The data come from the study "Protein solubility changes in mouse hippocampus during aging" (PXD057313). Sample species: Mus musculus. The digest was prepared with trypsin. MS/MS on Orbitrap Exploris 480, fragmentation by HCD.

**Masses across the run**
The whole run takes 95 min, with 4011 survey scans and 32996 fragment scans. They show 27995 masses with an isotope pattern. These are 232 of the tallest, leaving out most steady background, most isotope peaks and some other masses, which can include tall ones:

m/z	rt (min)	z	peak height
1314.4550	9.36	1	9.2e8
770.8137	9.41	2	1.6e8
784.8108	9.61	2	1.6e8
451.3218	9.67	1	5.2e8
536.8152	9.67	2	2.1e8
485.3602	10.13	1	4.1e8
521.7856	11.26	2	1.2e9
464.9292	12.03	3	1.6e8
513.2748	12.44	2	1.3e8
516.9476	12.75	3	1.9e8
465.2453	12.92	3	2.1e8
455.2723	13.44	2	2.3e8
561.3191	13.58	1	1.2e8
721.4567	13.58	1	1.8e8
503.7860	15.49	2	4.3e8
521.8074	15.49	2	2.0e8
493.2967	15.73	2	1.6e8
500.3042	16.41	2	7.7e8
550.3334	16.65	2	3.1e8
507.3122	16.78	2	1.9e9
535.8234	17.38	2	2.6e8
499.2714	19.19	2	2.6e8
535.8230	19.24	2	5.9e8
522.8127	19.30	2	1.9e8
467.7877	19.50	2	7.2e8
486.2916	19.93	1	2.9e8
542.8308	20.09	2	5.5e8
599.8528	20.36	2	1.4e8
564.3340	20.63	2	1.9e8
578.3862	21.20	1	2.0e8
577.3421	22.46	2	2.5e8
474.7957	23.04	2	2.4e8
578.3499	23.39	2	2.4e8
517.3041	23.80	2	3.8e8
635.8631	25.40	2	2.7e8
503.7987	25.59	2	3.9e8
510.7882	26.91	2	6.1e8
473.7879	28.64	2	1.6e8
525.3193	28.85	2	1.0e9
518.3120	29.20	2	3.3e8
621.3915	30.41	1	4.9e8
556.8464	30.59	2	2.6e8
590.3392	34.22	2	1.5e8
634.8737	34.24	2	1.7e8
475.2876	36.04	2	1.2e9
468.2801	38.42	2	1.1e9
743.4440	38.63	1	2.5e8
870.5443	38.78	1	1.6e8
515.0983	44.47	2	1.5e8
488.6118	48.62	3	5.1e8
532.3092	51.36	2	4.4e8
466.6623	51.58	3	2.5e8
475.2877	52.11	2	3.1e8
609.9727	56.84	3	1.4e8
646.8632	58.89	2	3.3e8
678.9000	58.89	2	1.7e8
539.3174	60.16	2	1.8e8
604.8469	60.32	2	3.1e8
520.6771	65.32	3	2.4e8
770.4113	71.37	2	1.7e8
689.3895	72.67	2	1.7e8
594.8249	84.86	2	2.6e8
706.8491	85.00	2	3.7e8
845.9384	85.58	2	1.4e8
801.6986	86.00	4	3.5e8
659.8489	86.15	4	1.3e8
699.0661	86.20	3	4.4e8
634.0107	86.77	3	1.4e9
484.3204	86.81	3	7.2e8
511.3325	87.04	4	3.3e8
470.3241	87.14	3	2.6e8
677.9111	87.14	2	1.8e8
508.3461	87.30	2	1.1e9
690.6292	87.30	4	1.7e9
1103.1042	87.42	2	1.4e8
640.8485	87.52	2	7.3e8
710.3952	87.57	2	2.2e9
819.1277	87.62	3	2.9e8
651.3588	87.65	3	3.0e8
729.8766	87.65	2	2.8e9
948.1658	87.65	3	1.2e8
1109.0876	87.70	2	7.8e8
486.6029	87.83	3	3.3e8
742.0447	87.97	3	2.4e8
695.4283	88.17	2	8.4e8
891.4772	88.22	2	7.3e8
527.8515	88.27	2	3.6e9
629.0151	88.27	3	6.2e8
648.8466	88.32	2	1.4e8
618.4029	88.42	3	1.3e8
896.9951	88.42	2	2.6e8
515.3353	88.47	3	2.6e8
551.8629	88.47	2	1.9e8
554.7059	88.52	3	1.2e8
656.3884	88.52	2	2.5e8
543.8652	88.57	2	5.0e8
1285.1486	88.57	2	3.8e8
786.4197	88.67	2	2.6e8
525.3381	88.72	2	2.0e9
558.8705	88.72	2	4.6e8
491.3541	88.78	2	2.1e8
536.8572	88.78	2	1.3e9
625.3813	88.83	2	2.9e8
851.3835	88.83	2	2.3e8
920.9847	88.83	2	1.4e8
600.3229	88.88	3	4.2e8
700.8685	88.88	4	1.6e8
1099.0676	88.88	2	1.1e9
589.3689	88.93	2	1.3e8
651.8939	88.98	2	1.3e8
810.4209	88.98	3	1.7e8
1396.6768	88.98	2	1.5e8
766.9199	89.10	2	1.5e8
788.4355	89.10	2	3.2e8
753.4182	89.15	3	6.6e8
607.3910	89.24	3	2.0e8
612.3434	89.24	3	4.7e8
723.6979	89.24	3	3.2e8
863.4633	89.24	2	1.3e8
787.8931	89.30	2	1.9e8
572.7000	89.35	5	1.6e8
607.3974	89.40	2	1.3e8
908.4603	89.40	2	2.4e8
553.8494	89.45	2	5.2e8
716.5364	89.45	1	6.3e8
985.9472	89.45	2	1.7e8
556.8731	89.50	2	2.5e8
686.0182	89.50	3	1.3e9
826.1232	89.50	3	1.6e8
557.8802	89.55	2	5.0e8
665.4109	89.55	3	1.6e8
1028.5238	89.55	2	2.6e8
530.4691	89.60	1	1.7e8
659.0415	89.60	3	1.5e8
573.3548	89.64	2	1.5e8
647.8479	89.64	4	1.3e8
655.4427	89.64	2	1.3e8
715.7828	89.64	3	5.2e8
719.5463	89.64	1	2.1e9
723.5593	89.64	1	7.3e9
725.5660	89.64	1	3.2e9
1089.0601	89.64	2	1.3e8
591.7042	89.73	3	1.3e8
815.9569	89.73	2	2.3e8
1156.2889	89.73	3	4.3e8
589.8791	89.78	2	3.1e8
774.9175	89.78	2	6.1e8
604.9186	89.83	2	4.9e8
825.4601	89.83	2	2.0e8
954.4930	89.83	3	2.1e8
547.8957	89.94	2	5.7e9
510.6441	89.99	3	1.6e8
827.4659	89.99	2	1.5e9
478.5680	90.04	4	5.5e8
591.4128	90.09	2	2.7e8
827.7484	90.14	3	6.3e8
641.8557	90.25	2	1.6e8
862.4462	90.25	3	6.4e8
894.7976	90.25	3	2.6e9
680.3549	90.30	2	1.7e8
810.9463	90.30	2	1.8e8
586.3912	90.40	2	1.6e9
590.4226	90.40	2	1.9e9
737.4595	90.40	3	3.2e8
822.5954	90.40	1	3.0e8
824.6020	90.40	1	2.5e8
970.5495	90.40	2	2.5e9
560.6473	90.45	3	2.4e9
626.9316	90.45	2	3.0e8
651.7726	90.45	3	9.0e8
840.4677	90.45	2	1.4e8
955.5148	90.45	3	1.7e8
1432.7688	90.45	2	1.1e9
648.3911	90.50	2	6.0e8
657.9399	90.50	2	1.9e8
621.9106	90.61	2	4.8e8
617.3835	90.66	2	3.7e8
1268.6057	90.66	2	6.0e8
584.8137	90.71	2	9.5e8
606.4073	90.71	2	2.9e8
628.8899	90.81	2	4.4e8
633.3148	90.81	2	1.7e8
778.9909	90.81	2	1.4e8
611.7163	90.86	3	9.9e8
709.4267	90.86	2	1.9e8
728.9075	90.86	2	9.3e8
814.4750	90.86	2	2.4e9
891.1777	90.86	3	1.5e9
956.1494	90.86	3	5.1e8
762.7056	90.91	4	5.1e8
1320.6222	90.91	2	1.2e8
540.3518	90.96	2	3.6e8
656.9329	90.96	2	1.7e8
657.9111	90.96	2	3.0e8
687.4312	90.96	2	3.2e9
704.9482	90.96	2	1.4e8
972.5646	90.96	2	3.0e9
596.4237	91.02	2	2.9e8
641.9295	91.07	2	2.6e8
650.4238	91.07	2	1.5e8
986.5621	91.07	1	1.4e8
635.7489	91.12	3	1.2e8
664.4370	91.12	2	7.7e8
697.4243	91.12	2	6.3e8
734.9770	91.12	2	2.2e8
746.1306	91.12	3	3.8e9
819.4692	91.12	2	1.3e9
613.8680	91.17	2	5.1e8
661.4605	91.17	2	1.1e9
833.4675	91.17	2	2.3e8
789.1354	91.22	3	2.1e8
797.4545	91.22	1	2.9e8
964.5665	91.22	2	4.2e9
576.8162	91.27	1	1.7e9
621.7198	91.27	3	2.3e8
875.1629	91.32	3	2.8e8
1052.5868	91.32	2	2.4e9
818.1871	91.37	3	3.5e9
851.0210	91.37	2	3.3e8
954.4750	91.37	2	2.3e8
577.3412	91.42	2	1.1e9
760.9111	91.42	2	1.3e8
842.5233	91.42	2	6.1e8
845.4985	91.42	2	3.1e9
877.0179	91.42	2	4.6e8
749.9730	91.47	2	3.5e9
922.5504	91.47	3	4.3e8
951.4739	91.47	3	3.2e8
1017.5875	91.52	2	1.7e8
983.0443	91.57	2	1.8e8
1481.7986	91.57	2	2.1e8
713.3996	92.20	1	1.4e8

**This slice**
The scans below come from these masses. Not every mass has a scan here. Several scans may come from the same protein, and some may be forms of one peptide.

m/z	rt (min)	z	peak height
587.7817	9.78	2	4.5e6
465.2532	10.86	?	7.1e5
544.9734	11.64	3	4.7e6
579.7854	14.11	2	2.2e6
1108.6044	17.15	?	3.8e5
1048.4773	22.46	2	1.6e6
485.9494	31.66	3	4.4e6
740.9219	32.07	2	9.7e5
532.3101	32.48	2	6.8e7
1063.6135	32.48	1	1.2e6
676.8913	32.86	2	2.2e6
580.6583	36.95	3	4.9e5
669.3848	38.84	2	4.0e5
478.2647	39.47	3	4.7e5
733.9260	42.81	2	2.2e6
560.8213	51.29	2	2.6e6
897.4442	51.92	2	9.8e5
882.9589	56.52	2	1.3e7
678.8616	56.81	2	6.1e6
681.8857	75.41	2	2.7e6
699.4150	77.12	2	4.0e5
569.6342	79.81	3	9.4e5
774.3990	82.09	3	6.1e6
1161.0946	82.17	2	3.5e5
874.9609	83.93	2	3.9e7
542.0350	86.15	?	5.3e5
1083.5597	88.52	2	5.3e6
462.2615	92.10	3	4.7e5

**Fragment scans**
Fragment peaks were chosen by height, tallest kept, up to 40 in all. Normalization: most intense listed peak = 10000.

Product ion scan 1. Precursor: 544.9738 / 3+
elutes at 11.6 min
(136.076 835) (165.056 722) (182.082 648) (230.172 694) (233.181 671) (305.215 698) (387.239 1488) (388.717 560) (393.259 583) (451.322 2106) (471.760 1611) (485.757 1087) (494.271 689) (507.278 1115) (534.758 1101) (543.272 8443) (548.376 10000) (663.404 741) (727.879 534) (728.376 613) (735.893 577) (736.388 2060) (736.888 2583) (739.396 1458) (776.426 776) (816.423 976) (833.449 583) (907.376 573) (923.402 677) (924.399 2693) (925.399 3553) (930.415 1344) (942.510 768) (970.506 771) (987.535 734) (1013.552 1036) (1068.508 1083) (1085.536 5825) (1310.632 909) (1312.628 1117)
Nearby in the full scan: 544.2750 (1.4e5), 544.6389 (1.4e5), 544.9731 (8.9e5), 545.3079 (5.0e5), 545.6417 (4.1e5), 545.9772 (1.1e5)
What each peak is:
ion	m/z
y1 +K[TMTpro]	451.322
y2 +P	548.376
y3 +D	663.404
b4	776.426
b4²⁺	388.717
b5 +G	833.449
b6 +H	970.506
b6²⁺	485.757
b7 +D	1085.536
b7²⁺	543.272
b5-NH3	816.423
b7-NH3	1068.508
b7-NH3²⁺	534.758
a6	942.510
whole tag	305.215
Suggested sequence: [TMTpro]-RGEEGHDPK[TMTpro]
Probability correct: 99%
Source protein: Heterogeneous nuclear ribonucleoprotein A3 (Hnrnpa3, Q8BG05)

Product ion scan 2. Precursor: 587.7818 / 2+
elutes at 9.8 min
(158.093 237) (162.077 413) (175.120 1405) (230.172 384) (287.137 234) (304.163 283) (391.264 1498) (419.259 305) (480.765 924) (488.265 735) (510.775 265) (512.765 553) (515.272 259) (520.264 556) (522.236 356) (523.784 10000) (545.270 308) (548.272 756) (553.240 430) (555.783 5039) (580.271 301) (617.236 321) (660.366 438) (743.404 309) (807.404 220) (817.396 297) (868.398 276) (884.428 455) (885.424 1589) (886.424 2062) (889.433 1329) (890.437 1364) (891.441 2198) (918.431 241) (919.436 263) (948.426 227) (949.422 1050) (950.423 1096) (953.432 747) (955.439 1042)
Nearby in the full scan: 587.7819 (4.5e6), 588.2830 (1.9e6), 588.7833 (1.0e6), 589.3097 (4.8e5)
What each peak is:
ion	m/z
y1 +R	175.120
y2 +E	304.163
y4 +AM[Oxidation]	522.236
b1 +[TMTpro]-N	419.259
y1-NH3	158.093
y2-NH3	287.137
y5-CH4SO	545.270
b2-H2O	548.272
b4-CH4SO	660.366
b5-CH4SO	807.404
a1	391.264
precursor-CH4SO²⁺	555.783
Suggested sequence: [TMTpro]-NM[Oxidation]SAM[Oxidation]ER
Probability correct: 90%
Source protein: Actin-related protein 2/3 complex subunit 1A (Arpc1a, Q9R0Q6)

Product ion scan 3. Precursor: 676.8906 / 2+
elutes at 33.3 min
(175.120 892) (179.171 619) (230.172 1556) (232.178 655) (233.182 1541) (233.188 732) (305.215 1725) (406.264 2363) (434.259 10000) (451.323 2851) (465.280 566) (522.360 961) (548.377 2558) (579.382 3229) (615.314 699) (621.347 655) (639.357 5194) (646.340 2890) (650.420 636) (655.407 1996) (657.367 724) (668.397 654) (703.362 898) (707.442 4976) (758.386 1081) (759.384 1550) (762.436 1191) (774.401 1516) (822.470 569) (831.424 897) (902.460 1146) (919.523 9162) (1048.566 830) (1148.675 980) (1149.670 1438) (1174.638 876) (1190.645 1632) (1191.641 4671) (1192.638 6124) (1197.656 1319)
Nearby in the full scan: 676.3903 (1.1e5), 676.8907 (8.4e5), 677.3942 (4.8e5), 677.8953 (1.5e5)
What each peak is:
ion	m/z
y1 +K[TMTpro]	451.323
y2 +A	522.360
y3 +G	579.382
y4 +A	650.420
y5 +G	707.442
y6 +D	822.470
y7 +P	919.523
b1 +[TMTpro]-E	434.259
b3 +PD	646.340
b4 +G	703.362
b5 +A	774.401
b6 +G	831.424
b7 +A	902.460
a1	406.264
whole tag	305.215
Suggested sequence: [TMTpro]-EPDGAGAK[TMTpro]
Probability correct: 99%
Source protein: Dgkz protein (Dgkz, Q91YS0)

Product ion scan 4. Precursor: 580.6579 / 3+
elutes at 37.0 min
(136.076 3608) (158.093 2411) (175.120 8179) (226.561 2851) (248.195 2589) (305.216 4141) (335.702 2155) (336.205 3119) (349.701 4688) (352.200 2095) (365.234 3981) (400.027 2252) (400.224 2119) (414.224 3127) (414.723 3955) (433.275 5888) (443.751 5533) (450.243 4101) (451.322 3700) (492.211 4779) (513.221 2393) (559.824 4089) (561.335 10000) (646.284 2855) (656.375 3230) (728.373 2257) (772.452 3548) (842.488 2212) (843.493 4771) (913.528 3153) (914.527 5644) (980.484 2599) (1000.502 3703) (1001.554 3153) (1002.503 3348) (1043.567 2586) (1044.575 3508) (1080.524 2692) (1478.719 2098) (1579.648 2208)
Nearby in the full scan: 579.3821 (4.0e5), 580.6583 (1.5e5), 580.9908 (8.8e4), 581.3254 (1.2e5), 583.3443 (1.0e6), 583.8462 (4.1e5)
What each peak is:
ion	m/z
y1 +R	175.120
y8	842.488
y9 +A	913.528
b1 +[TMTpro]-Q	433.275
b2 +Q	561.335
b3²⁺ +H	349.701
b4²⁺ +E	414.224
y1-NH3	158.093
whole tag	305.216
Suggested sequence: [TMTpro]-QQHEAAALNAVQR
Probability correct: 99%
Source protein: Ankyrin repeat domain-containing protein 11 (Ankrd11, E9Q4F7)

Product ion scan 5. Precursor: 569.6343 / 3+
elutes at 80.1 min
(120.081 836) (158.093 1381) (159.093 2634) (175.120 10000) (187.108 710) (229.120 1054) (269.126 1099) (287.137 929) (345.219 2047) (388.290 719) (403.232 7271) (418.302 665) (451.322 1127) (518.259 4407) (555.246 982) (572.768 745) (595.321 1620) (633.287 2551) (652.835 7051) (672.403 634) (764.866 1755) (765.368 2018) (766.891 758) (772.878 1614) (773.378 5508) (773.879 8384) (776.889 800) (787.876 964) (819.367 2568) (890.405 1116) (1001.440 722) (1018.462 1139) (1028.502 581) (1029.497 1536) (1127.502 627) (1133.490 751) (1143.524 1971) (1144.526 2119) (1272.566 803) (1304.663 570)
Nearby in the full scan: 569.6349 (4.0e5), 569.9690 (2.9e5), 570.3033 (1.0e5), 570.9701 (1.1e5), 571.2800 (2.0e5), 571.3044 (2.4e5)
What each peak is:
ion	m/z
y1 +R	175.120
y3 +VE	403.232
y4 +D	518.259
y5 +D	633.287
y6 +W	819.367
y7 +A	890.405
y8 +Q	1018.462
y9 +D	1133.490
b1 +[TMTpro]-I	418.302
b3²⁺ +RD	345.219
b7²⁺	595.321
b8 +D	1304.663
b8²⁺	652.835
b10²⁺ +VE	766.891
y1-NH3	158.093
y2-NH3	287.137
y8-NH3	1001.440
y10-NH3	1272.566
b3-NH3	672.403
internal-VE	229.120
imm. W	159.093
Suggested sequence: [TMTpro]-IRDQAWDDVER
Probability correct: 99%
Source protein: U3 small nucleolar ribonucleoprotein protein MPP10 (Mphosph10, Q810V0)

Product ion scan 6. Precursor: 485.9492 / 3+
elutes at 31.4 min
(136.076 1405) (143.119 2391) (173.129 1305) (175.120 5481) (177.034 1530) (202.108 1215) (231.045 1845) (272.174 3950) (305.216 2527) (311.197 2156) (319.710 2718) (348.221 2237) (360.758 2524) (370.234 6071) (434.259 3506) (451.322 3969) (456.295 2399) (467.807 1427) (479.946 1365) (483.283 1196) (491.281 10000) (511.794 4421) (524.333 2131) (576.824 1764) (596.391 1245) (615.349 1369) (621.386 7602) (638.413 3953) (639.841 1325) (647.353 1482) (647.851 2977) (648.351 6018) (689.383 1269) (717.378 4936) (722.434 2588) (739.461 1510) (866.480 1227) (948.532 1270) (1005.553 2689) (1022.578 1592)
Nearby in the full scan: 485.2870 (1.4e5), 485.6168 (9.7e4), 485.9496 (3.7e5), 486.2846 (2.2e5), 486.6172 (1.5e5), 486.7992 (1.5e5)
What each peak is:
ion	m/z
y1 +R	175.120
y2 +P	272.174
y5 +PLR	638.413
y5²⁺	319.710
y6 +T	739.461
y6²⁺	370.234
y8²⁺ +PE	483.283
y9 +G	1022.578
y9²⁺	511.794
b1 +[TMTpro]-E	434.259
b2 +G	491.281
b4 +PE	717.378
y4-NH3	524.333
y5-NH3	621.386
y5-NH3²⁺	311.197
y6-NH3	722.434
y8-NH3	948.532
y9-NH3	1005.553
a4	689.383
precursor-H2O³⁺	479.946
whole tag	305.216
Suggested sequence: [TMTpro]-EGPETPLRPR
Probability correct: 99%
Source protein: GAS2-like protein 1 (Gas2l1, Q8JZP9)

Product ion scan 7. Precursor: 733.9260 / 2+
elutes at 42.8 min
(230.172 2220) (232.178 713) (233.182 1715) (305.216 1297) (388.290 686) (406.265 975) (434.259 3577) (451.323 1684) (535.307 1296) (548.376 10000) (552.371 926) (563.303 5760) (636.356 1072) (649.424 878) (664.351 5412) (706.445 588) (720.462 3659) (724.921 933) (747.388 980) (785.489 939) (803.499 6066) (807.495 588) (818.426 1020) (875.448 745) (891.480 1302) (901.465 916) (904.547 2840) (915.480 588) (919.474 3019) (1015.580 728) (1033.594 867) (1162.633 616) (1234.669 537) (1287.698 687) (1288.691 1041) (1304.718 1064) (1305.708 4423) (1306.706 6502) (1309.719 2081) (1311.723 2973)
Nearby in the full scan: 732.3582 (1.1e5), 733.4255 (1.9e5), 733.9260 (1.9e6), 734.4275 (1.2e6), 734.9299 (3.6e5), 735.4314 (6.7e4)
What each peak is:
ion	m/z
y1 +K[TMTpro]	451.323
y2 +P	548.376
y3 +T	649.424
y4 +G	706.445
y5 +P	803.499
y6 +T	904.547
y7 +E	1033.594
b1 +[TMTpro]-E	434.259
b2 +E	563.303
b3 +T	664.351
b5 +PG	818.426
b6 +T	919.474
y5-H2O	785.489
y7-H2O	1015.580
b6-H2O	901.465
a1	406.265
a2	535.307
a3	636.356
a6	891.480
precursor-H2O²⁺	724.921
whole tag	305.216
Suggested sequence: [TMTpro]-EETPGTPK[TMTpro]
Probability correct: 99%
Source protein: Translocation protein SEC62 (Sec62, Q8BU14)
Probably co-isolated: [TMTpro]-EEPSPATK[TMTpro]/2 at m/z 733.93, with y2 552.371, y4 720.462, b4 747.388, y5 807.495, b6 915.480

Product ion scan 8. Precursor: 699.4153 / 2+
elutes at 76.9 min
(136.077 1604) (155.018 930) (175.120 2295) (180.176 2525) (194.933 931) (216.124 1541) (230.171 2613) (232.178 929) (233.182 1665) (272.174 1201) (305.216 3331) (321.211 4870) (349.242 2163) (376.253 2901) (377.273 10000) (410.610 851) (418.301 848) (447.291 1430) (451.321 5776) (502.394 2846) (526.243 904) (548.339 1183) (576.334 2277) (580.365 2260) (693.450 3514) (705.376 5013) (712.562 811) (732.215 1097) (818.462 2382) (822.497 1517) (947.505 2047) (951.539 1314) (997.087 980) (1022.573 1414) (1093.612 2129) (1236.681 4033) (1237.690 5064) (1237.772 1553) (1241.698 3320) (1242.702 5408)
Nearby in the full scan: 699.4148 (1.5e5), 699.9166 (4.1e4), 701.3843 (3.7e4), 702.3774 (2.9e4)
What each peak is:
ion	m/z
y1 +K[TMTpro]	451.321
y2 +E	580.365
y3 +L	693.450
y4 +E	822.497
y5 +E	951.539
y6 +A	1022.573
b1 +[TMTpro]-A	376.253
b2 +A	447.291
b3 +E	576.334
b4 +E	705.376
b5 +L	818.462
b6 +E	947.505
a3	548.339
whole tag	305.216
Suggested sequence: [TMTpro]-AAEELEK[TMTpro]
Probability correct: 55%
Alternatives: [TMTpro]-AAELEEK[TMTpro], 20%
The order of two neighbouring residues is in doubt.

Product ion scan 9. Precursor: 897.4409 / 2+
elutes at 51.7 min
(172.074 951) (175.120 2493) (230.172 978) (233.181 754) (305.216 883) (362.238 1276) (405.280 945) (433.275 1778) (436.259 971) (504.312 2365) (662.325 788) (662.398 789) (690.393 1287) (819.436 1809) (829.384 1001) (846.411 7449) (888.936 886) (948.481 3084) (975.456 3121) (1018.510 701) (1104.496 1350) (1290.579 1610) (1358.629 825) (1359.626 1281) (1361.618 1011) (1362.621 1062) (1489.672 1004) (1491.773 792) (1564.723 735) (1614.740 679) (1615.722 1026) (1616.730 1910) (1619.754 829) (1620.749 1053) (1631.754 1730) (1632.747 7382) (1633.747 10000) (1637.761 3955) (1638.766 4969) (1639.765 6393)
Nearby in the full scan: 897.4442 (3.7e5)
What each peak is:
ion	m/z
y1 +R	175.120
y7	662.325
y9 +PS	846.411
y10 +E	975.456
y11 +E	1104.496
y12 +W	1290.579
y13 +A	1361.618
b1 +[TMTpro]-G	362.238
b2 +A	433.275
b3 +A	504.312
b4 +W	690.393
b5 +E	819.436
b6 +E	948.481
y9-NH3	829.384
a2	405.280
a4	662.398
precursor-NH3²⁺	888.936
whole tag	305.216
y13 iso1	1362.621
Suggested sequence: [TMTpro]-GAAWEEPSSGNGTAR
Probability correct: 90%
Source protein: Protein RCC2 (Rcc2, Q8BK67)

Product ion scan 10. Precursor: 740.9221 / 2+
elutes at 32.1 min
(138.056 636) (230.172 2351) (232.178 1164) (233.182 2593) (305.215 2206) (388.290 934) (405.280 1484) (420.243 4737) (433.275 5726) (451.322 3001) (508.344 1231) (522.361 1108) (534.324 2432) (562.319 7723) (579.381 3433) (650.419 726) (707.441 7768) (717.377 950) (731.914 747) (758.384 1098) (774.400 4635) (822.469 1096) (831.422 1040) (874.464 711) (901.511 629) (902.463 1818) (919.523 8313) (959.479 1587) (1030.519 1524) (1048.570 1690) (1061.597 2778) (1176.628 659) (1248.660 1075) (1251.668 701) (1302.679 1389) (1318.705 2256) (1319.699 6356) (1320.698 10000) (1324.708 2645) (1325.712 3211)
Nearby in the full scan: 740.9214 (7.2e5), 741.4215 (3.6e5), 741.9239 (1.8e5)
Relative to scan 3, the neutral mass is about 128.06 Da heavier. Shared peaks include that scan's y1, y2, y3, y4, y5, y6 and y7. Moved by the same mass: scan 3's b1 to 562.319 (b2 here), b3 to 774.400 (b4 here), b4 to 831.422 (b5 here), b5 to 902.463 (b6 here), b6 to 959.479 (b7 here).
What each peak is:
ion	m/z
y1 +K[TMTpro]	451.322
y2 +A	522.361
y3 +G	579.381
y4 +A	650.419
y5 +G	707.441
y6 +D	822.469
y7 +P	919.523
y8 +E	1048.570
b1 +[TMTpro]-Q	433.275
b2 +E	562.319
b4 +PD	774.400
b5 +G	831.422
b6 +A	902.463
b7 +G	959.479
b8 +A	1030.519
y7-H2O	901.511
a1	405.280
a2	534.324
a6	874.464
precursor-H2O²⁺	731.914
whole tag	305.215
Suggested sequence: [TMTpro]-QEPDGAGAK[TMTpro]
Probability correct: 99%
Source protein: Dgkz protein (Dgkz, Q91YS0)

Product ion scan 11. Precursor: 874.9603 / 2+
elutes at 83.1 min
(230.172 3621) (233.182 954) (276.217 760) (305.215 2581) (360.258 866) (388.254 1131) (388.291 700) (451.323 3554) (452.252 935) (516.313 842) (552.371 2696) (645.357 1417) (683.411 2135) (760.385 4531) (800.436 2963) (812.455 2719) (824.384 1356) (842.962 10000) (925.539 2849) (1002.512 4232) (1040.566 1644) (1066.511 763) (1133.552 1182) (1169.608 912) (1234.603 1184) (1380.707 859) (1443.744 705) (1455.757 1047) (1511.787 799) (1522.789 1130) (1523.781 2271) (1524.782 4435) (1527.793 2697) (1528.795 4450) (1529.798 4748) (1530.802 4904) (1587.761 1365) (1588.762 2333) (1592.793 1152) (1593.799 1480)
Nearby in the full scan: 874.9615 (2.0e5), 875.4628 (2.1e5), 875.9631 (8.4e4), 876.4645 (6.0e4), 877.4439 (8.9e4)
What each peak is:
ion	m/z
y1 +K[TMTpro]	451.323
y2 +T	552.371
y3 +M	683.411
y4 +E	812.455
y5 +I	925.539
y6 +D	1040.566
y7 +E	1169.608
b1 +[TMTpro]-M[Oxidation]	452.252
b4 +QED	824.384
b6 +IE	1066.511
b2-CH4SO	516.313
b3-CH4SO	645.357
b4-CH4SO	760.385
b6-CH4SO	1002.512
b7-CH4SO	1133.552
b8-CH4SO	1234.603
precursor-CH4SO²⁺	842.962
whole tag	305.215
Suggested sequence: [TMTpro]-M[Oxidation]QEDIEMTK[TMTpro]
Probability correct: 99%
Source protein: Excitatory amino acid transporter 2 (Slc1a2, P43006)

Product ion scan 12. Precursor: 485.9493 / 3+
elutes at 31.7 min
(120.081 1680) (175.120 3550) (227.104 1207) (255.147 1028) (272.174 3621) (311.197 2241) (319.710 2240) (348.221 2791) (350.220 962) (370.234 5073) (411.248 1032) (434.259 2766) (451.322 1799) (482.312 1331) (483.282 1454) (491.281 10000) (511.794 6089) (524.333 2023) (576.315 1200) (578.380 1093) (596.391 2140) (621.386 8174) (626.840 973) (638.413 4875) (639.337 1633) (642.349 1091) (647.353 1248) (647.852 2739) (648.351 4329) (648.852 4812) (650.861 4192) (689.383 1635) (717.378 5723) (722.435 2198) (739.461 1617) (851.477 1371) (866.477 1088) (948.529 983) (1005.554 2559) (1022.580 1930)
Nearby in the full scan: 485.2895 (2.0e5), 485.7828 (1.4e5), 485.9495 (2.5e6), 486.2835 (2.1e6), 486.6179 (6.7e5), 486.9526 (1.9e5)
The same precursor as scan 6 and at about the same time. Recurring here: scan 6's y2, y5, y5²⁺, y6, y6²⁺, y8²⁺, y9 and y9²⁺.
What each peak is:
ion	m/z
y1 +R	175.120
y2 +P	272.174
y5 +PLR	638.413
y5²⁺	319.710
y6 +T	739.461
y6²⁺	370.234
y8²⁺ +PE	483.282
y9 +G	1022.580
y9²⁺	511.794
b1 +[TMTpro]-E	434.259
b2 +G	491.281
b4 +PE	717.378
y2-NH3	255.147
y3-NH3	411.248
y4-NH3	524.333
y5-NH3	621.386
y5-NH3²⁺	311.197
y6-NH3	722.435
y7-NH3	851.477
y8-NH3	948.529
y9-NH3	1005.554
a4	689.383
internal-PE	227.104
Suggested sequence: [TMTpro]-EGPETPLRPR
Probability correct: 99%
Source protein: GAS2-like protein 1 (Gas2l1, Q8JZP9)

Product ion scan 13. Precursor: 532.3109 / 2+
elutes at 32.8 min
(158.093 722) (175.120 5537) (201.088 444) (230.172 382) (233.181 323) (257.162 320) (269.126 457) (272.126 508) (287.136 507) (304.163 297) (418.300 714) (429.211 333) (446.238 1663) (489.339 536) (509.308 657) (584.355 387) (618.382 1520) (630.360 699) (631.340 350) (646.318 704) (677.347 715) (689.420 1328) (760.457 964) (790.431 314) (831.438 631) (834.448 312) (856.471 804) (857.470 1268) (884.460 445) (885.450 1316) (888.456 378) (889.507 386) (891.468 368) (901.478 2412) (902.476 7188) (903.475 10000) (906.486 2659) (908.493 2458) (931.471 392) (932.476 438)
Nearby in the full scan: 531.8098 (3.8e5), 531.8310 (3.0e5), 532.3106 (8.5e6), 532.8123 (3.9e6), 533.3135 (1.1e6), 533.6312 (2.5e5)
What each peak is:
ion	m/z
y1 +R	175.120
y2 +E	304.163
y4 +AA	446.238
y6 +AE	646.318
b1 +[TMTpro]-L	418.300
b2 +A	489.339
b3 +E	618.382
b4 +A	689.420
b5 +A	760.457
b6 +E	889.507
y1-NH3	158.093
y2-NH3	287.136
y4-NH3	429.211
internal-AEA	272.126
Suggested sequence: [TMTpro]-LAEAAER
Probability correct: 99%
Source protein: Small VCP/p97-interacting protein (Svip, Q3UZP4)

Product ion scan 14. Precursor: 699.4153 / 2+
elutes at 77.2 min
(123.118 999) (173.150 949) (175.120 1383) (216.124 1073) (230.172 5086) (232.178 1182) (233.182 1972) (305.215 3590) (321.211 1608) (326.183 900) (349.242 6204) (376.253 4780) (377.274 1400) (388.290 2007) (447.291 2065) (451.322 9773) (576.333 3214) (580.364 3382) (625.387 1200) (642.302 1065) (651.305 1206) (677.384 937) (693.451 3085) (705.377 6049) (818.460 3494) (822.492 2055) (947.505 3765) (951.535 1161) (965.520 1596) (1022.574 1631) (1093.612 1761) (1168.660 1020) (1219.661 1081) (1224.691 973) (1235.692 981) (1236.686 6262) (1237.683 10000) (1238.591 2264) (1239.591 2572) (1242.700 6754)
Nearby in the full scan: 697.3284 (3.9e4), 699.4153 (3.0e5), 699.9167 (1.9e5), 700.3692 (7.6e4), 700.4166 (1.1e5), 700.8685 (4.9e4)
What each peak is:
ion	m/z
y1 +K[TMTpro]	451.322
y2 +E	580.364
y3 +L	693.451
y4 +E	822.492
y5 +E	951.535
y6 +A	1022.574
b1 +[TMTpro]-A	376.253
b2 +A	447.291
b3 +E	576.333
b4 +E	705.377
b5 +L	818.460
b6 +E	947.505
a4	677.384
whole tag	305.215
Suggested sequence: [TMTpro]-AAEELEK[TMTpro]
Probability correct: 60%
Alternatives: [TMTpro]-AAELEEK[TMTpro], 15%
The order of two neighbouring residues is in doubt.

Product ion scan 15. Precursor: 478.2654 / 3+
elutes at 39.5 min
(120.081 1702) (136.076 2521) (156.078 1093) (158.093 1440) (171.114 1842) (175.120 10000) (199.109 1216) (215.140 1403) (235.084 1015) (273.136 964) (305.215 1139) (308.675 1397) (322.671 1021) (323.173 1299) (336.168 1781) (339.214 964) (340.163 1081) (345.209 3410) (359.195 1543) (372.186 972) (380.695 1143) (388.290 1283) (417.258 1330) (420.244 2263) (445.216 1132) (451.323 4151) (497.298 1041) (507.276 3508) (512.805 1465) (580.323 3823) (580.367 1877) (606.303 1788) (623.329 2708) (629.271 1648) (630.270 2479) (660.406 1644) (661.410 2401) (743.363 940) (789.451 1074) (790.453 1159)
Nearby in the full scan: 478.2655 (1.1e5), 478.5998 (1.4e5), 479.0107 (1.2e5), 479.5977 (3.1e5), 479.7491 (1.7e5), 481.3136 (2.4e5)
What each peak is:
ion	m/z
y1 +R	175.120
y6	660.406
y7 +E	789.451
b1 +[TMTpro]-D	420.244
b2 +S	507.276
b3²⁺ +H	322.671
y1-NH3	158.093
whole tag	305.215
Suggested sequence: [TMTpro]-DSHETIASLR
Probability correct: 99%
Source protein: Kinesin-like protein KIFC3 (Kifc3, O35231)

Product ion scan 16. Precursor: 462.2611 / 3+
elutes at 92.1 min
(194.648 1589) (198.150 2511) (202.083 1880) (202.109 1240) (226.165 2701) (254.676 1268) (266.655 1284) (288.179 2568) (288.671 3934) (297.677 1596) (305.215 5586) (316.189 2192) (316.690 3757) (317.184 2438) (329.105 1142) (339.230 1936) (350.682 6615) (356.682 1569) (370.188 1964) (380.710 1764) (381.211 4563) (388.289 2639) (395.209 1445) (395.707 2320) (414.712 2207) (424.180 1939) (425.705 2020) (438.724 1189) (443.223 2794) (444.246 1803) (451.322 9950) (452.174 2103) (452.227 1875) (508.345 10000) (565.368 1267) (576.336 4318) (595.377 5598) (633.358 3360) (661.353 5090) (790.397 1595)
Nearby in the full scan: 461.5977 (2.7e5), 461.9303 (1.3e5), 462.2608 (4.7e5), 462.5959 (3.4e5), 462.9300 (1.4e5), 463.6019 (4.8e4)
What each peak is: -
Suggested sequence: none found

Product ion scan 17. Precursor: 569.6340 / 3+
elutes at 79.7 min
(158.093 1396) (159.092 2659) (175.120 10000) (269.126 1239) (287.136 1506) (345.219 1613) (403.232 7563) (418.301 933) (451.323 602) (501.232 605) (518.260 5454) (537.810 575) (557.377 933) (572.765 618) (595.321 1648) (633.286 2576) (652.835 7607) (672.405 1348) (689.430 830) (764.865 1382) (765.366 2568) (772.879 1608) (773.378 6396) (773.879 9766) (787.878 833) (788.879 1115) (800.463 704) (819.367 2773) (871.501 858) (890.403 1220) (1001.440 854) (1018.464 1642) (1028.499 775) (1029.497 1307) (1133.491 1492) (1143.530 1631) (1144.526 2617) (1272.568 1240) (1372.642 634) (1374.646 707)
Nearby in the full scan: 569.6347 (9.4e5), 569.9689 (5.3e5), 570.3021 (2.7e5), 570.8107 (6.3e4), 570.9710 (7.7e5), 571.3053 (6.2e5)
Same precursor as scan 5 and at about the same time. Recurring here: scan 5's y1, y3, y4, y5, y6, y7, y8 and y9.
What each peak is:
ion	m/z
y1 +R	175.120
y3 +VE	403.232
y4 +D	518.260
y5 +D	633.286
y6 +W	819.367
y7 +A	890.403
y8 +Q	1018.464
y9 +D	1133.491
b1 +[TMTpro]-I	418.301
b3 +RD	689.430
b3²⁺	345.219
b6²⁺ +QAW	537.810
b7²⁺ +D	595.321
b8²⁺ +D	652.835
y1-NH3	158.093
y2-NH3	287.136
y4-NH3	501.232
y8-NH3	1001.440
y10-NH3	1272.568
b2-NH3	557.377
b3-NH3	672.405
b4-NH3	800.463
b5-NH3	871.501
imm. W	159.092
Suggested sequence: [TMTpro]-IRDQAWDDVER
Probability correct: 99%
Source protein: U3 small nucleolar ribonucleoprotein protein MPP10 (Mphosph10, Q810V0)

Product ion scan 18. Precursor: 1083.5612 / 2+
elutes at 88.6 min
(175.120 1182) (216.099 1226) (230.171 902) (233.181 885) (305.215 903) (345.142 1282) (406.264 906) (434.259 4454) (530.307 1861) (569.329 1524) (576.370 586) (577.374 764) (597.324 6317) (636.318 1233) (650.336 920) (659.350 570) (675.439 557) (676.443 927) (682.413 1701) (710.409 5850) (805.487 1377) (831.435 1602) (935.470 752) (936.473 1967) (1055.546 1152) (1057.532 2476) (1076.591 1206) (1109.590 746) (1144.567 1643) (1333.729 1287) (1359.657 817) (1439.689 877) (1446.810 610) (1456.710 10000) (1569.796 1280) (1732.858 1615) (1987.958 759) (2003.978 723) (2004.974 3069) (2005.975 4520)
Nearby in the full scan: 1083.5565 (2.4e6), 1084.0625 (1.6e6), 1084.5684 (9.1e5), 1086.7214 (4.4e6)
What each peak is:
ion	m/z
y1 +R	175.120
y4 +LQN	530.307
y5 +E	659.350
y7 +AT	831.435
y9 +PE	1057.532
y10 +S	1144.567
y12 +SQ	1359.657
y13 +P	1456.710
y14 +L	1569.796
y15 +Y	1732.858
b1 +[TMTpro]-E	434.259
b2 +Y	597.324
b3 +L	710.409
b7	1109.590
y13-NH3	1439.689
a1	406.264
a2	569.329
a3	682.413
internal-SQ	216.099
whole tag	305.215
Suggested sequence: [TMTpro]-EYLPSQSPEATELQNR
Probability correct: 99%
Source protein: Nesprin-2 (Syne2, Q6ZWQ0)

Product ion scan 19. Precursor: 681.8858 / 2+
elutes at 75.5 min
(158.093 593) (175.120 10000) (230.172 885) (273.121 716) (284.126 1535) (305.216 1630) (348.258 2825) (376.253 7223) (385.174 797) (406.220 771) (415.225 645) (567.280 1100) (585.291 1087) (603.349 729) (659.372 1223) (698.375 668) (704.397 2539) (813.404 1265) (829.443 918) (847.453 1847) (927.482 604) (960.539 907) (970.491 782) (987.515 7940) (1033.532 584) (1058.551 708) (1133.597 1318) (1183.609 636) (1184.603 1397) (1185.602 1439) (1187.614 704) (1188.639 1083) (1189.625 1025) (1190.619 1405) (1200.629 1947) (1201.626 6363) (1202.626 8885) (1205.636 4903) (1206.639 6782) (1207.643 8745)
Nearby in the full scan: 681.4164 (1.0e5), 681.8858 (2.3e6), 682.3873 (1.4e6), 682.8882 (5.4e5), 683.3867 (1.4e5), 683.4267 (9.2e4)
What each peak is:
ion	m/z
y1 +R	175.120
y5	603.349
y6 +T	704.397
y9 +PGE	987.515
b1 +[TMTpro]-A	376.253
b4 +PGE	659.372
b6 +TS	847.453
b7 +L	960.539
b9 +ID	1188.639
y1-NH3	158.093
y2-NH3	273.121
y9-NH3	970.491
b6-H2O	829.443
a1	348.258
internal-PGE	284.126
internal-PGET	385.174
internal-PGETSL	585.291
whole tag	305.216
Suggested sequence: [TMTpro]-APGETSLIDR
Probability correct: 99%
Source protein: E3 ubiquitin-protein ligase HECTD1 (Hectd1, Q69ZR2)

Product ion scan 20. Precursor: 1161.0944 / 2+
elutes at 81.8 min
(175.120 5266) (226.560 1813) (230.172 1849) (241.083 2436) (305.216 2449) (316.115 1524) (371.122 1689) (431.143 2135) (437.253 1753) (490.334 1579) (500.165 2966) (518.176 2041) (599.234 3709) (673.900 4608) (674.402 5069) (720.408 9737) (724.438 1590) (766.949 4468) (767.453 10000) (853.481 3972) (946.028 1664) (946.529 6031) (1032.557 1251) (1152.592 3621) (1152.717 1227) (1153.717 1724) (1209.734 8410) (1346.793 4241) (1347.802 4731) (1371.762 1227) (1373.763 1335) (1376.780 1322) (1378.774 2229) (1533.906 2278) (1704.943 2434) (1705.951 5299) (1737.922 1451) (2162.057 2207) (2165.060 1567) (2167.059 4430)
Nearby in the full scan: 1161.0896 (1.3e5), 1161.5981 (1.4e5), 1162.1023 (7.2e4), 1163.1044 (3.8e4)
What each peak is:
ion	m/z
y1 +R	175.120
y3 +VY	437.253
y6 +PSV	720.408
y7 +K[TMTpro]	1152.717
y8 +G	1209.734
y9 +H	1346.793
y9²⁺	673.900
y11²⁺ +SV	766.949
y13 +GD	1704.943
y15²⁺ +SV	946.028
b3 +[Acetyl]-SEG	316.115
b4 +D	431.143
b5 +S	518.176
b2-H2O	241.083
b5-H2O	500.165
b6-H2O	599.234
internal-GK[TMTpro]	490.334
whole tag	305.216
y9²⁺ iso1	674.402
y7 iso1	1153.717
y9 iso1	1347.802
Suggested sequence: [Acetyl]-SEGDSVGDSVHGK[TMTpro]PSVVYR
Probability correct: 99%
Source protein: Protein RER1 (Rer1, Q9CQU3)

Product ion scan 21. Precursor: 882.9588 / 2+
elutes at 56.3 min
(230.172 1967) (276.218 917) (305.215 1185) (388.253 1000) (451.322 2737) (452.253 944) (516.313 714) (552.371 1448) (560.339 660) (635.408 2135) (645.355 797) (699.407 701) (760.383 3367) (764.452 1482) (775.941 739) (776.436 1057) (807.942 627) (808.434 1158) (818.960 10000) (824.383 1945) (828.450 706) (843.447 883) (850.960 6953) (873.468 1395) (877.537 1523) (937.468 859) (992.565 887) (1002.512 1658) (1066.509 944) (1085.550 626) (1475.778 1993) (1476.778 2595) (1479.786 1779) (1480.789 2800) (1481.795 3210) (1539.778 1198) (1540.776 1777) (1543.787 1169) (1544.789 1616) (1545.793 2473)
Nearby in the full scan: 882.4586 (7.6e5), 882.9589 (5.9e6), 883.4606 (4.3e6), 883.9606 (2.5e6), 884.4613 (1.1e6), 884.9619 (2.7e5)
Against scan 11, this peptide measures about 16.00 Da heavier. Recurring here: that scan's b1, b4, b6, y1 and y2. Shifted by that mass: scan 11's y3 to 699.407, y4 to 828.450.
What each peak is:
ion	m/z
y1 +K[TMTpro]	451.322
y2 +T	552.371
y3 +M[Oxidation]	699.407
y4 +E	828.450
b1 +[TMTpro]-M[Oxidation]	452.253
b4 +QED	824.383
b5 +I	937.468
b6 +E	1066.509
y3-CH4SO	635.408
y4-CH4SO	764.452
y5-CH4SO	877.537
y6-CH4SO	992.565
b2-CH4SO	516.313
b3-CH4SO	645.355
b4-CH4SO	760.383
b5-CH4SO	873.468
b6-CH4SO	1002.512
precursor-CH4SO²⁺	850.960
whole tag	305.215
Suggested sequence: [TMTpro]-M[Oxidation]QEDIEM[Oxidation]TK[TMTpro]
Probability correct: 90%
Source protein: Excitatory amino acid transporter 2 (Slc1a2, P43006)

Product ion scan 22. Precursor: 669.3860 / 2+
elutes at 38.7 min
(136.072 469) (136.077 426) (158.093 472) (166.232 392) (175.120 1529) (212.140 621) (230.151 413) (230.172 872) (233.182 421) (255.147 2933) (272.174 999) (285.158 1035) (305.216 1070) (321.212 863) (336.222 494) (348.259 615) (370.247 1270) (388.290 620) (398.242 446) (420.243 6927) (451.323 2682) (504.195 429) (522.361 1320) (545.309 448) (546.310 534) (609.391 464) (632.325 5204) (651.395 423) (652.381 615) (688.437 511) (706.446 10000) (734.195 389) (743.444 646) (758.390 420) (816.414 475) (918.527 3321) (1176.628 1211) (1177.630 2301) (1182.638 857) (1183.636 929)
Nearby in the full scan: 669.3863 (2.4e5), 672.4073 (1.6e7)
What each peak is:
ion	m/z
y1 +K[TMTpro]	451.323
y2 +A	522.361
y3 +S	609.391
y4 +P	706.446
y6 +PD	918.527
b1 +[TMTpro]-D	420.243
b3 +PD	632.325
b5 +PS	816.414
y4-H2O	688.437
whole tag	305.216
Suggested sequence: [TMTpro]-DPDPSAK[TMTpro]
Probability correct: 99%
Source protein: Protein unc-79 homolog (Unc79, Q0KK59)

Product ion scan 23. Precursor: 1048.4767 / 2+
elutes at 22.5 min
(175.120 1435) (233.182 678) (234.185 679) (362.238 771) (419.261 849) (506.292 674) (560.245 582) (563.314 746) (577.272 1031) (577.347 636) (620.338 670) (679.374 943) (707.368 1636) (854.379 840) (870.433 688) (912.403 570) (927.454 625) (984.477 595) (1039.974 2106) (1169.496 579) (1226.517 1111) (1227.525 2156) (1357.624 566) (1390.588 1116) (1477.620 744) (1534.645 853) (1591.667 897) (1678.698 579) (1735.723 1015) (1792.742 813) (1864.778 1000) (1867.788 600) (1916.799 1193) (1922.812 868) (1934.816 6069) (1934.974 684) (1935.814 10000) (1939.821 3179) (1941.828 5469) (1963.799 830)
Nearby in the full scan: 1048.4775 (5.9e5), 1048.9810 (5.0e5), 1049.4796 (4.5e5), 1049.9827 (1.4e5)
What each peak is:
ion	m/z
y1 +R	175.120
y7	577.272
y10 +GGY	854.379
y15	1169.496
y16 +G	1226.517
b1 +[TMTpro]-G	362.238
b2 +G	419.261
b3 +S	506.292
b4 +G	563.314
b5 +G	620.338
b6 +S	707.368
b7 +Y	870.433
b8 +G	927.454
b9 +G	984.477
y7-NH3	560.245
a6	679.374
Suggested sequence: [TMTpro]-GGSGGSYGGGGSGGGYGGGSGSR
Probability correct: 99%
Source protein: Keratin, type I cytoskeletal 9 (KRT9, P35527, Homo sapiens) (or a close relative), a common contaminant

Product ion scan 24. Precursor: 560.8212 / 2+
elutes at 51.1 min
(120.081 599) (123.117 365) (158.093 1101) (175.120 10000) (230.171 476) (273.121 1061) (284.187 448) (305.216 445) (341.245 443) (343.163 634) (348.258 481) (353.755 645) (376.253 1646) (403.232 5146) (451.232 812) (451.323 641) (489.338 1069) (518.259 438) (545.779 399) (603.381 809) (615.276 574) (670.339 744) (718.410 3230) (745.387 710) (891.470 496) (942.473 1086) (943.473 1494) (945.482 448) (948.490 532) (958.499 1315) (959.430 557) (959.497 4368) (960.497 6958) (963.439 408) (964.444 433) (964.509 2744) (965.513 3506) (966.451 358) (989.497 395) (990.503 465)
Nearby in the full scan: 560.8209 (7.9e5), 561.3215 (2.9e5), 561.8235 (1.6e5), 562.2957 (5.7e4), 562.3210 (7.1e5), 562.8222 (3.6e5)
What each peak is:
ion	m/z
y1 +R	175.120
y3 +LD	403.232
y4 +D	518.259
y6 +IN	745.387
b1 +[TMTpro]-A	376.253
b2 +I	489.338
b3 +N	603.381
b4 +D	718.410
y1-NH3	158.093
y2-NH3	273.121
y5-NH3	615.276
a1	348.258
internal-IND	343.163
whole tag	305.216
Suggested sequence: [TMTpro]-AINDLDR
Probability correct: 99%
Source protein: Isoform 3 of Synaptotagmin-7 (Syt7, Q9R0N7-3) (or a close relative)

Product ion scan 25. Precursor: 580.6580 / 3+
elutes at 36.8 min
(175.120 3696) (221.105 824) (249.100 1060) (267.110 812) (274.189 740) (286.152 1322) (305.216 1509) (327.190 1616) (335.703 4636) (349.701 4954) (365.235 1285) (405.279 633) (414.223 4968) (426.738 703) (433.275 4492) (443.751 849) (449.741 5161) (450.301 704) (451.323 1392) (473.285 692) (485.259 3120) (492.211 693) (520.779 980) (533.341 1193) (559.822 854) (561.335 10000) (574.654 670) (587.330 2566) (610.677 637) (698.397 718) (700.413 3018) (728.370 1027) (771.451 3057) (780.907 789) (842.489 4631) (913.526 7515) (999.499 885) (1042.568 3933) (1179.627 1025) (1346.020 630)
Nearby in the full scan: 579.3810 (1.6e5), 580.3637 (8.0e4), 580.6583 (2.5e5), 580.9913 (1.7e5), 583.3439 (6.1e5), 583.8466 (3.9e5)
Same precursor as scan 4 and at about the same time. Shared peaks include that scan's b1, b2, b3²⁺, b4²⁺, y1, y8 and y9.
What each peak is:
ion	m/z
y1 +R	175.120
y4 +AVQ	473.285
y5 +N	587.330
y6 +L	700.413
y7 +A	771.451
y8 +A	842.489
y9 +A	913.526
y10 +E	1042.568
y11 +H	1179.627
b1 +[TMTpro]-Q	433.275
b2 +Q	561.335
b3 +H	698.397
b3²⁺	349.701
b4²⁺ +E	414.223
b5²⁺ +A	449.741
b6²⁺ +A	485.259
b7²⁺ +A	520.779
y2-NH3	286.152
a1	405.279
a2	533.341
precursor-H2O³⁺	574.654
internal-HE-H2O	249.100
internal-HE	267.110
whole tag	305.216
Suggested sequence: [TMTpro]-QQHEAAALNAVQR
Probability correct: 99%
Source protein: Ankyrin repeat domain-containing protein 11 (Ankrd11, E9Q4F7)

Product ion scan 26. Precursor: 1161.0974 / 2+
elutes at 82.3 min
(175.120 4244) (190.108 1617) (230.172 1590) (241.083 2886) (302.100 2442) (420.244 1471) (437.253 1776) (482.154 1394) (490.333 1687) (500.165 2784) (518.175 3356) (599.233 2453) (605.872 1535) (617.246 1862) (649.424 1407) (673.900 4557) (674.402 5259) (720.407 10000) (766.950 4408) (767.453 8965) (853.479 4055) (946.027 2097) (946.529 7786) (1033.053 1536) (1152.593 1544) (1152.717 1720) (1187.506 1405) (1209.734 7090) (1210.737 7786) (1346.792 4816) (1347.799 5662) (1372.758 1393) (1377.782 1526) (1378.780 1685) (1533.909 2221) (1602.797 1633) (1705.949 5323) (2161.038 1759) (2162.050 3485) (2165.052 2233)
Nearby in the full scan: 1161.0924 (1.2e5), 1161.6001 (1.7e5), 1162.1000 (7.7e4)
The same precursor as scan 20 and at about the same time. The peaks in common include scan 20's y3, y6, y7, y8, y9, y9²⁺, y11²⁺ and y15²⁺.
What each peak is:
ion	m/z
y1 +R	175.120
y3 +VY	437.253
y6 +PSV	720.407
y7 +K[TMTpro]	1152.717
y8 +G	1209.734
y9 +H	1346.792
y9²⁺	673.900
y11²⁺ +SV	766.950
y15²⁺	946.027
b5	518.175
b6 +V	617.246
b2-H2O	241.083
b5-H2O	500.165
b6-H2O	599.233
internal-EGD	302.100
internal-GK[TMTpro]	490.333
y9²⁺ iso1	674.402
y8 iso1	1210.737
y9 iso1	1347.799
Suggested sequence: [Acetyl]-SEGDSVGDSVHGK[TMTpro]PSVVYR
Probability correct: 99%
Source protein: Protein RER1 (Rer1, Q9CQU3)

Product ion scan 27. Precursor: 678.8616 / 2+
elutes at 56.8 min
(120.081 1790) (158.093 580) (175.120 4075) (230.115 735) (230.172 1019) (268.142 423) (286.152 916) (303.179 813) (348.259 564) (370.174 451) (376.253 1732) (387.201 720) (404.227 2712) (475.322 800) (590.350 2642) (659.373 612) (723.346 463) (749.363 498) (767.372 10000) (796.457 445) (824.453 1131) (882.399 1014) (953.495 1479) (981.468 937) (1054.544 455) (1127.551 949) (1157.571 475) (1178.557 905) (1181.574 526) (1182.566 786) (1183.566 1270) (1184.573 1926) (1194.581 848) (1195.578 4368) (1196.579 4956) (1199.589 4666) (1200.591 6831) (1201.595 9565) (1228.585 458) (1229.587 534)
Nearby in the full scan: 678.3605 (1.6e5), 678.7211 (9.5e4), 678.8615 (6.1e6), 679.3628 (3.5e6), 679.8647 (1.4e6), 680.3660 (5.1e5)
What each peak is:
ion	m/z
y1 +R	175.120
y2 +Q	303.179
y3 +T	404.227
y6 +SFE	767.372
y7 +D	882.399
y8 +V	981.468
b1 +[TMTpro]-A	376.253
b2 +V	475.322
b3 +D	590.350
b5 +SF	824.453
b6 +E	953.495
b7 +T	1054.544
y1-NH3	158.093
y2-NH3	286.152
y3-NH3	387.201
y6-H2O	749.363
b4-H2O	659.373
a1	348.259
a5	796.457
internal-TQ	230.115
imm. F	120.081
Suggested sequence: [TMTpro]-AVDSFETQR
Probability correct: 99%
Source protein: Tyrosine-protein phosphatase non-receptor type 9 (Ptpn9, O35239)

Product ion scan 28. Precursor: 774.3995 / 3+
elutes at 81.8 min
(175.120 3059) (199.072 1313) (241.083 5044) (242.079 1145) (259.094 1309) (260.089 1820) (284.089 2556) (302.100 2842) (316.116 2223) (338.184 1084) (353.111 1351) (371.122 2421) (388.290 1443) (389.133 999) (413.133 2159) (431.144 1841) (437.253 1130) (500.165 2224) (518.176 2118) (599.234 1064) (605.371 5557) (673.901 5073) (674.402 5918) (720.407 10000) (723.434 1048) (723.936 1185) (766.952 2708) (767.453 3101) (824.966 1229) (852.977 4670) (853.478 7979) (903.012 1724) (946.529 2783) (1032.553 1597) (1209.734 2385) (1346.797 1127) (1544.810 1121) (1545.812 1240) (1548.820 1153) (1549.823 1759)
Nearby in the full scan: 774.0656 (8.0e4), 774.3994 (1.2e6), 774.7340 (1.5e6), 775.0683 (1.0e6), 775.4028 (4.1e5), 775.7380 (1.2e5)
Same neutral mass as scan 20, in a different charge state and at about the same time. The peaks in common include scan 20's b5, y1, y3, y6, y8, y9, y9²⁺ and y11²⁺.
What each peak is:
ion	m/z
y1 +R	175.120
y2 +Y	338.184
y3 +V	437.253
y6 +PSV	720.407
y8 +GK[TMTpro]	1209.734
y8²⁺	605.371
y9 +H	1346.797
y9²⁺	673.901
y10²⁺ +V	723.434
y11²⁺ +S	766.952
y13²⁺ +GD	852.977
b2 +[Acetyl]-SE	259.094
b3 +G	316.116
b4 +D	431.144
b5 +S	518.176
b2-H2O	241.083
b4-H2O	413.133
b5-H2O	500.165
b6-H2O	599.234
internal-GDS-H2O	242.079
internal-GDS	260.089
internal-EGD-H2O	284.089
internal-EGD	302.100
internal-EGDS	389.133
y9²⁺ iso1	674.402
y10²⁺ iso1	723.936
y11²⁺ iso1	767.453
y13²⁺ iso1	853.478
Suggested sequence: [Acetyl]-SEGDSVGDSVHGK[TMTpro]PSVVYR
Probability correct: 99%
Source protein: Protein RER1 (Rer1, Q9CQU3)

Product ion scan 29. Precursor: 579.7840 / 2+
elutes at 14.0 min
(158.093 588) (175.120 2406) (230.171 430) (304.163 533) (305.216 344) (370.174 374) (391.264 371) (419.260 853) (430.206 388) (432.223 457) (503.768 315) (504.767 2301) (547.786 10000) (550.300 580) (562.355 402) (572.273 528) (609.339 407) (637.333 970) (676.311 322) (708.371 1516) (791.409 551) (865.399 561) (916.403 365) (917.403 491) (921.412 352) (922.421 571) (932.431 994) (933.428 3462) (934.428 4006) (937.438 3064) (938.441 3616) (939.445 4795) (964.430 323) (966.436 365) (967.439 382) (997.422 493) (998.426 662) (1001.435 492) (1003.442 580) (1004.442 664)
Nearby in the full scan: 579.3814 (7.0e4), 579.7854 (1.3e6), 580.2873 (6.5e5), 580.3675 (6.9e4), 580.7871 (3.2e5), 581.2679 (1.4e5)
Compared with scan 2, this peptide measures about 16.00 Da lighter. Recurring here: scan 2's b1, y1 and y2.
What each peak is:
ion	m/z
y1 +R	175.120
y2 +E	304.163
b1 +[TMTpro]-N	419.260
b2 +M	550.300
b3 +S	637.333
b4 +A	708.371
y1-NH3	158.093
y6-CH4SO	676.311
b5-CH4SO	791.409
b6-H2O	966.436
a1	391.264
a3	609.339
precursor-CH4SO²⁺	547.786
whole tag	305.216
b6-H2O iso1	967.439
Suggested sequence: [TMTpro]-NMSAM[Oxidation]ER
Probability correct: 99%
Source protein: Actin-related protein 2/3 complex subunit 1A (Arpc1a, Q9R0Q6)

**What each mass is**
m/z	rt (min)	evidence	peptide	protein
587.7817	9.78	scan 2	[TMTpro]-NM[Oxidation]SAM[Oxidation]ER	Arpc1a
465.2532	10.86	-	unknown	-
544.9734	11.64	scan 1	[TMTpro]-RGEEGHDPK[TMTpro]	Hnrnpa3
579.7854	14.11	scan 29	[TMTpro]-NMSAM[Oxidation]ER	Arpc1a
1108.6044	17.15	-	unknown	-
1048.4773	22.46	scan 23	[TMTpro]-GGSGGSYGGGGSGGGYGGGSGSR	KRT9 of Homo sapiens (or a close relative), a contaminant
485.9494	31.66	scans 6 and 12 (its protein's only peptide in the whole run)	[TMTpro]-EGPETPLRPR	Gas2l1 (rests on one peptide)
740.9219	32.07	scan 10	[TMTpro]-QEPDGAGAK[TMTpro]	Dgkz
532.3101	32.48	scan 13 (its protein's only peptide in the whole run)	[TMTpro]-LAEAAER	Svip (rests on one peptide)
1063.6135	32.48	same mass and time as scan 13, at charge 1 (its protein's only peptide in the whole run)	[TMTpro]-LAEAAER	Svip (rests on one peptide)
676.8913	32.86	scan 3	[TMTpro]-EPDGAGAK[TMTpro]	Dgkz
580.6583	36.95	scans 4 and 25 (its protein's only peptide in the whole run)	[TMTpro]-QQHEAAALNAVQR	Ankrd11 (rests on one peptide)
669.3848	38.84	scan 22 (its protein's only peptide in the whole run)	[TMTpro]-DPDPSAK[TMTpro]	Unc79 (rests on one peptide)
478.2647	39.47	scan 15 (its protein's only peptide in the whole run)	[TMTpro]-DSHETIASLR	Kifc3 (rests on one peptide)
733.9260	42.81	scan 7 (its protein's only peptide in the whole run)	[TMTpro]-EETPGTPK[TMTpro]	Sec62 (rests on one peptide)
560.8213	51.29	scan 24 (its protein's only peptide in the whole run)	[TMTpro]-AINDLDR	Syt7 (or a close relative) (rests on one peptide)
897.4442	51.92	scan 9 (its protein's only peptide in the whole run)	[TMTpro]-GAAWEEPSSGNGTAR	Rcc2 (rests on one peptide)
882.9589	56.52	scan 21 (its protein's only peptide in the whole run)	[TMTpro]-M[Oxidation]QEDIEM[Oxidation]TK[TMTpro]	Slc1a2 (rests on one peptide)
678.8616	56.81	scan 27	[TMTpro]-AVDSFETQR	Ptpn9
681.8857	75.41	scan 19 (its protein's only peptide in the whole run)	[TMTpro]-APGETSLIDR	Hectd1 (rests on one peptide)
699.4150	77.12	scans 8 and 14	[TMTpro]-AAEELEK[TMTpro] (uncertain)	-
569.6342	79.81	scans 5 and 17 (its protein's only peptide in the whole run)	[TMTpro]-IRDQAWDDVER	Mphosph10 (rests on one peptide)
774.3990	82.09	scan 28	[Acetyl]-SEGDSVGDSVHGK[TMTpro]PSVVYR	Rer1
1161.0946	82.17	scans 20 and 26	[Acetyl]-SEGDSVGDSVHGK[TMTpro]PSVVYR	Rer1
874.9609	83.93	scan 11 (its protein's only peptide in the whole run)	[TMTpro]-M[Oxidation]QEDIEMTK[TMTpro]	Slc1a2 (rests on one peptide)
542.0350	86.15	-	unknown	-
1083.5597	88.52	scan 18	[TMTpro]-EYLPSQSPEATELQNR	Syne2
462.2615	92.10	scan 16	unknown	-

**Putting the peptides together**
- Scans 3 and 10: 2 peptides of Dgkz protein (Dgkz, Q91YS0). These scans cover residues 226-234 of its 458 residues.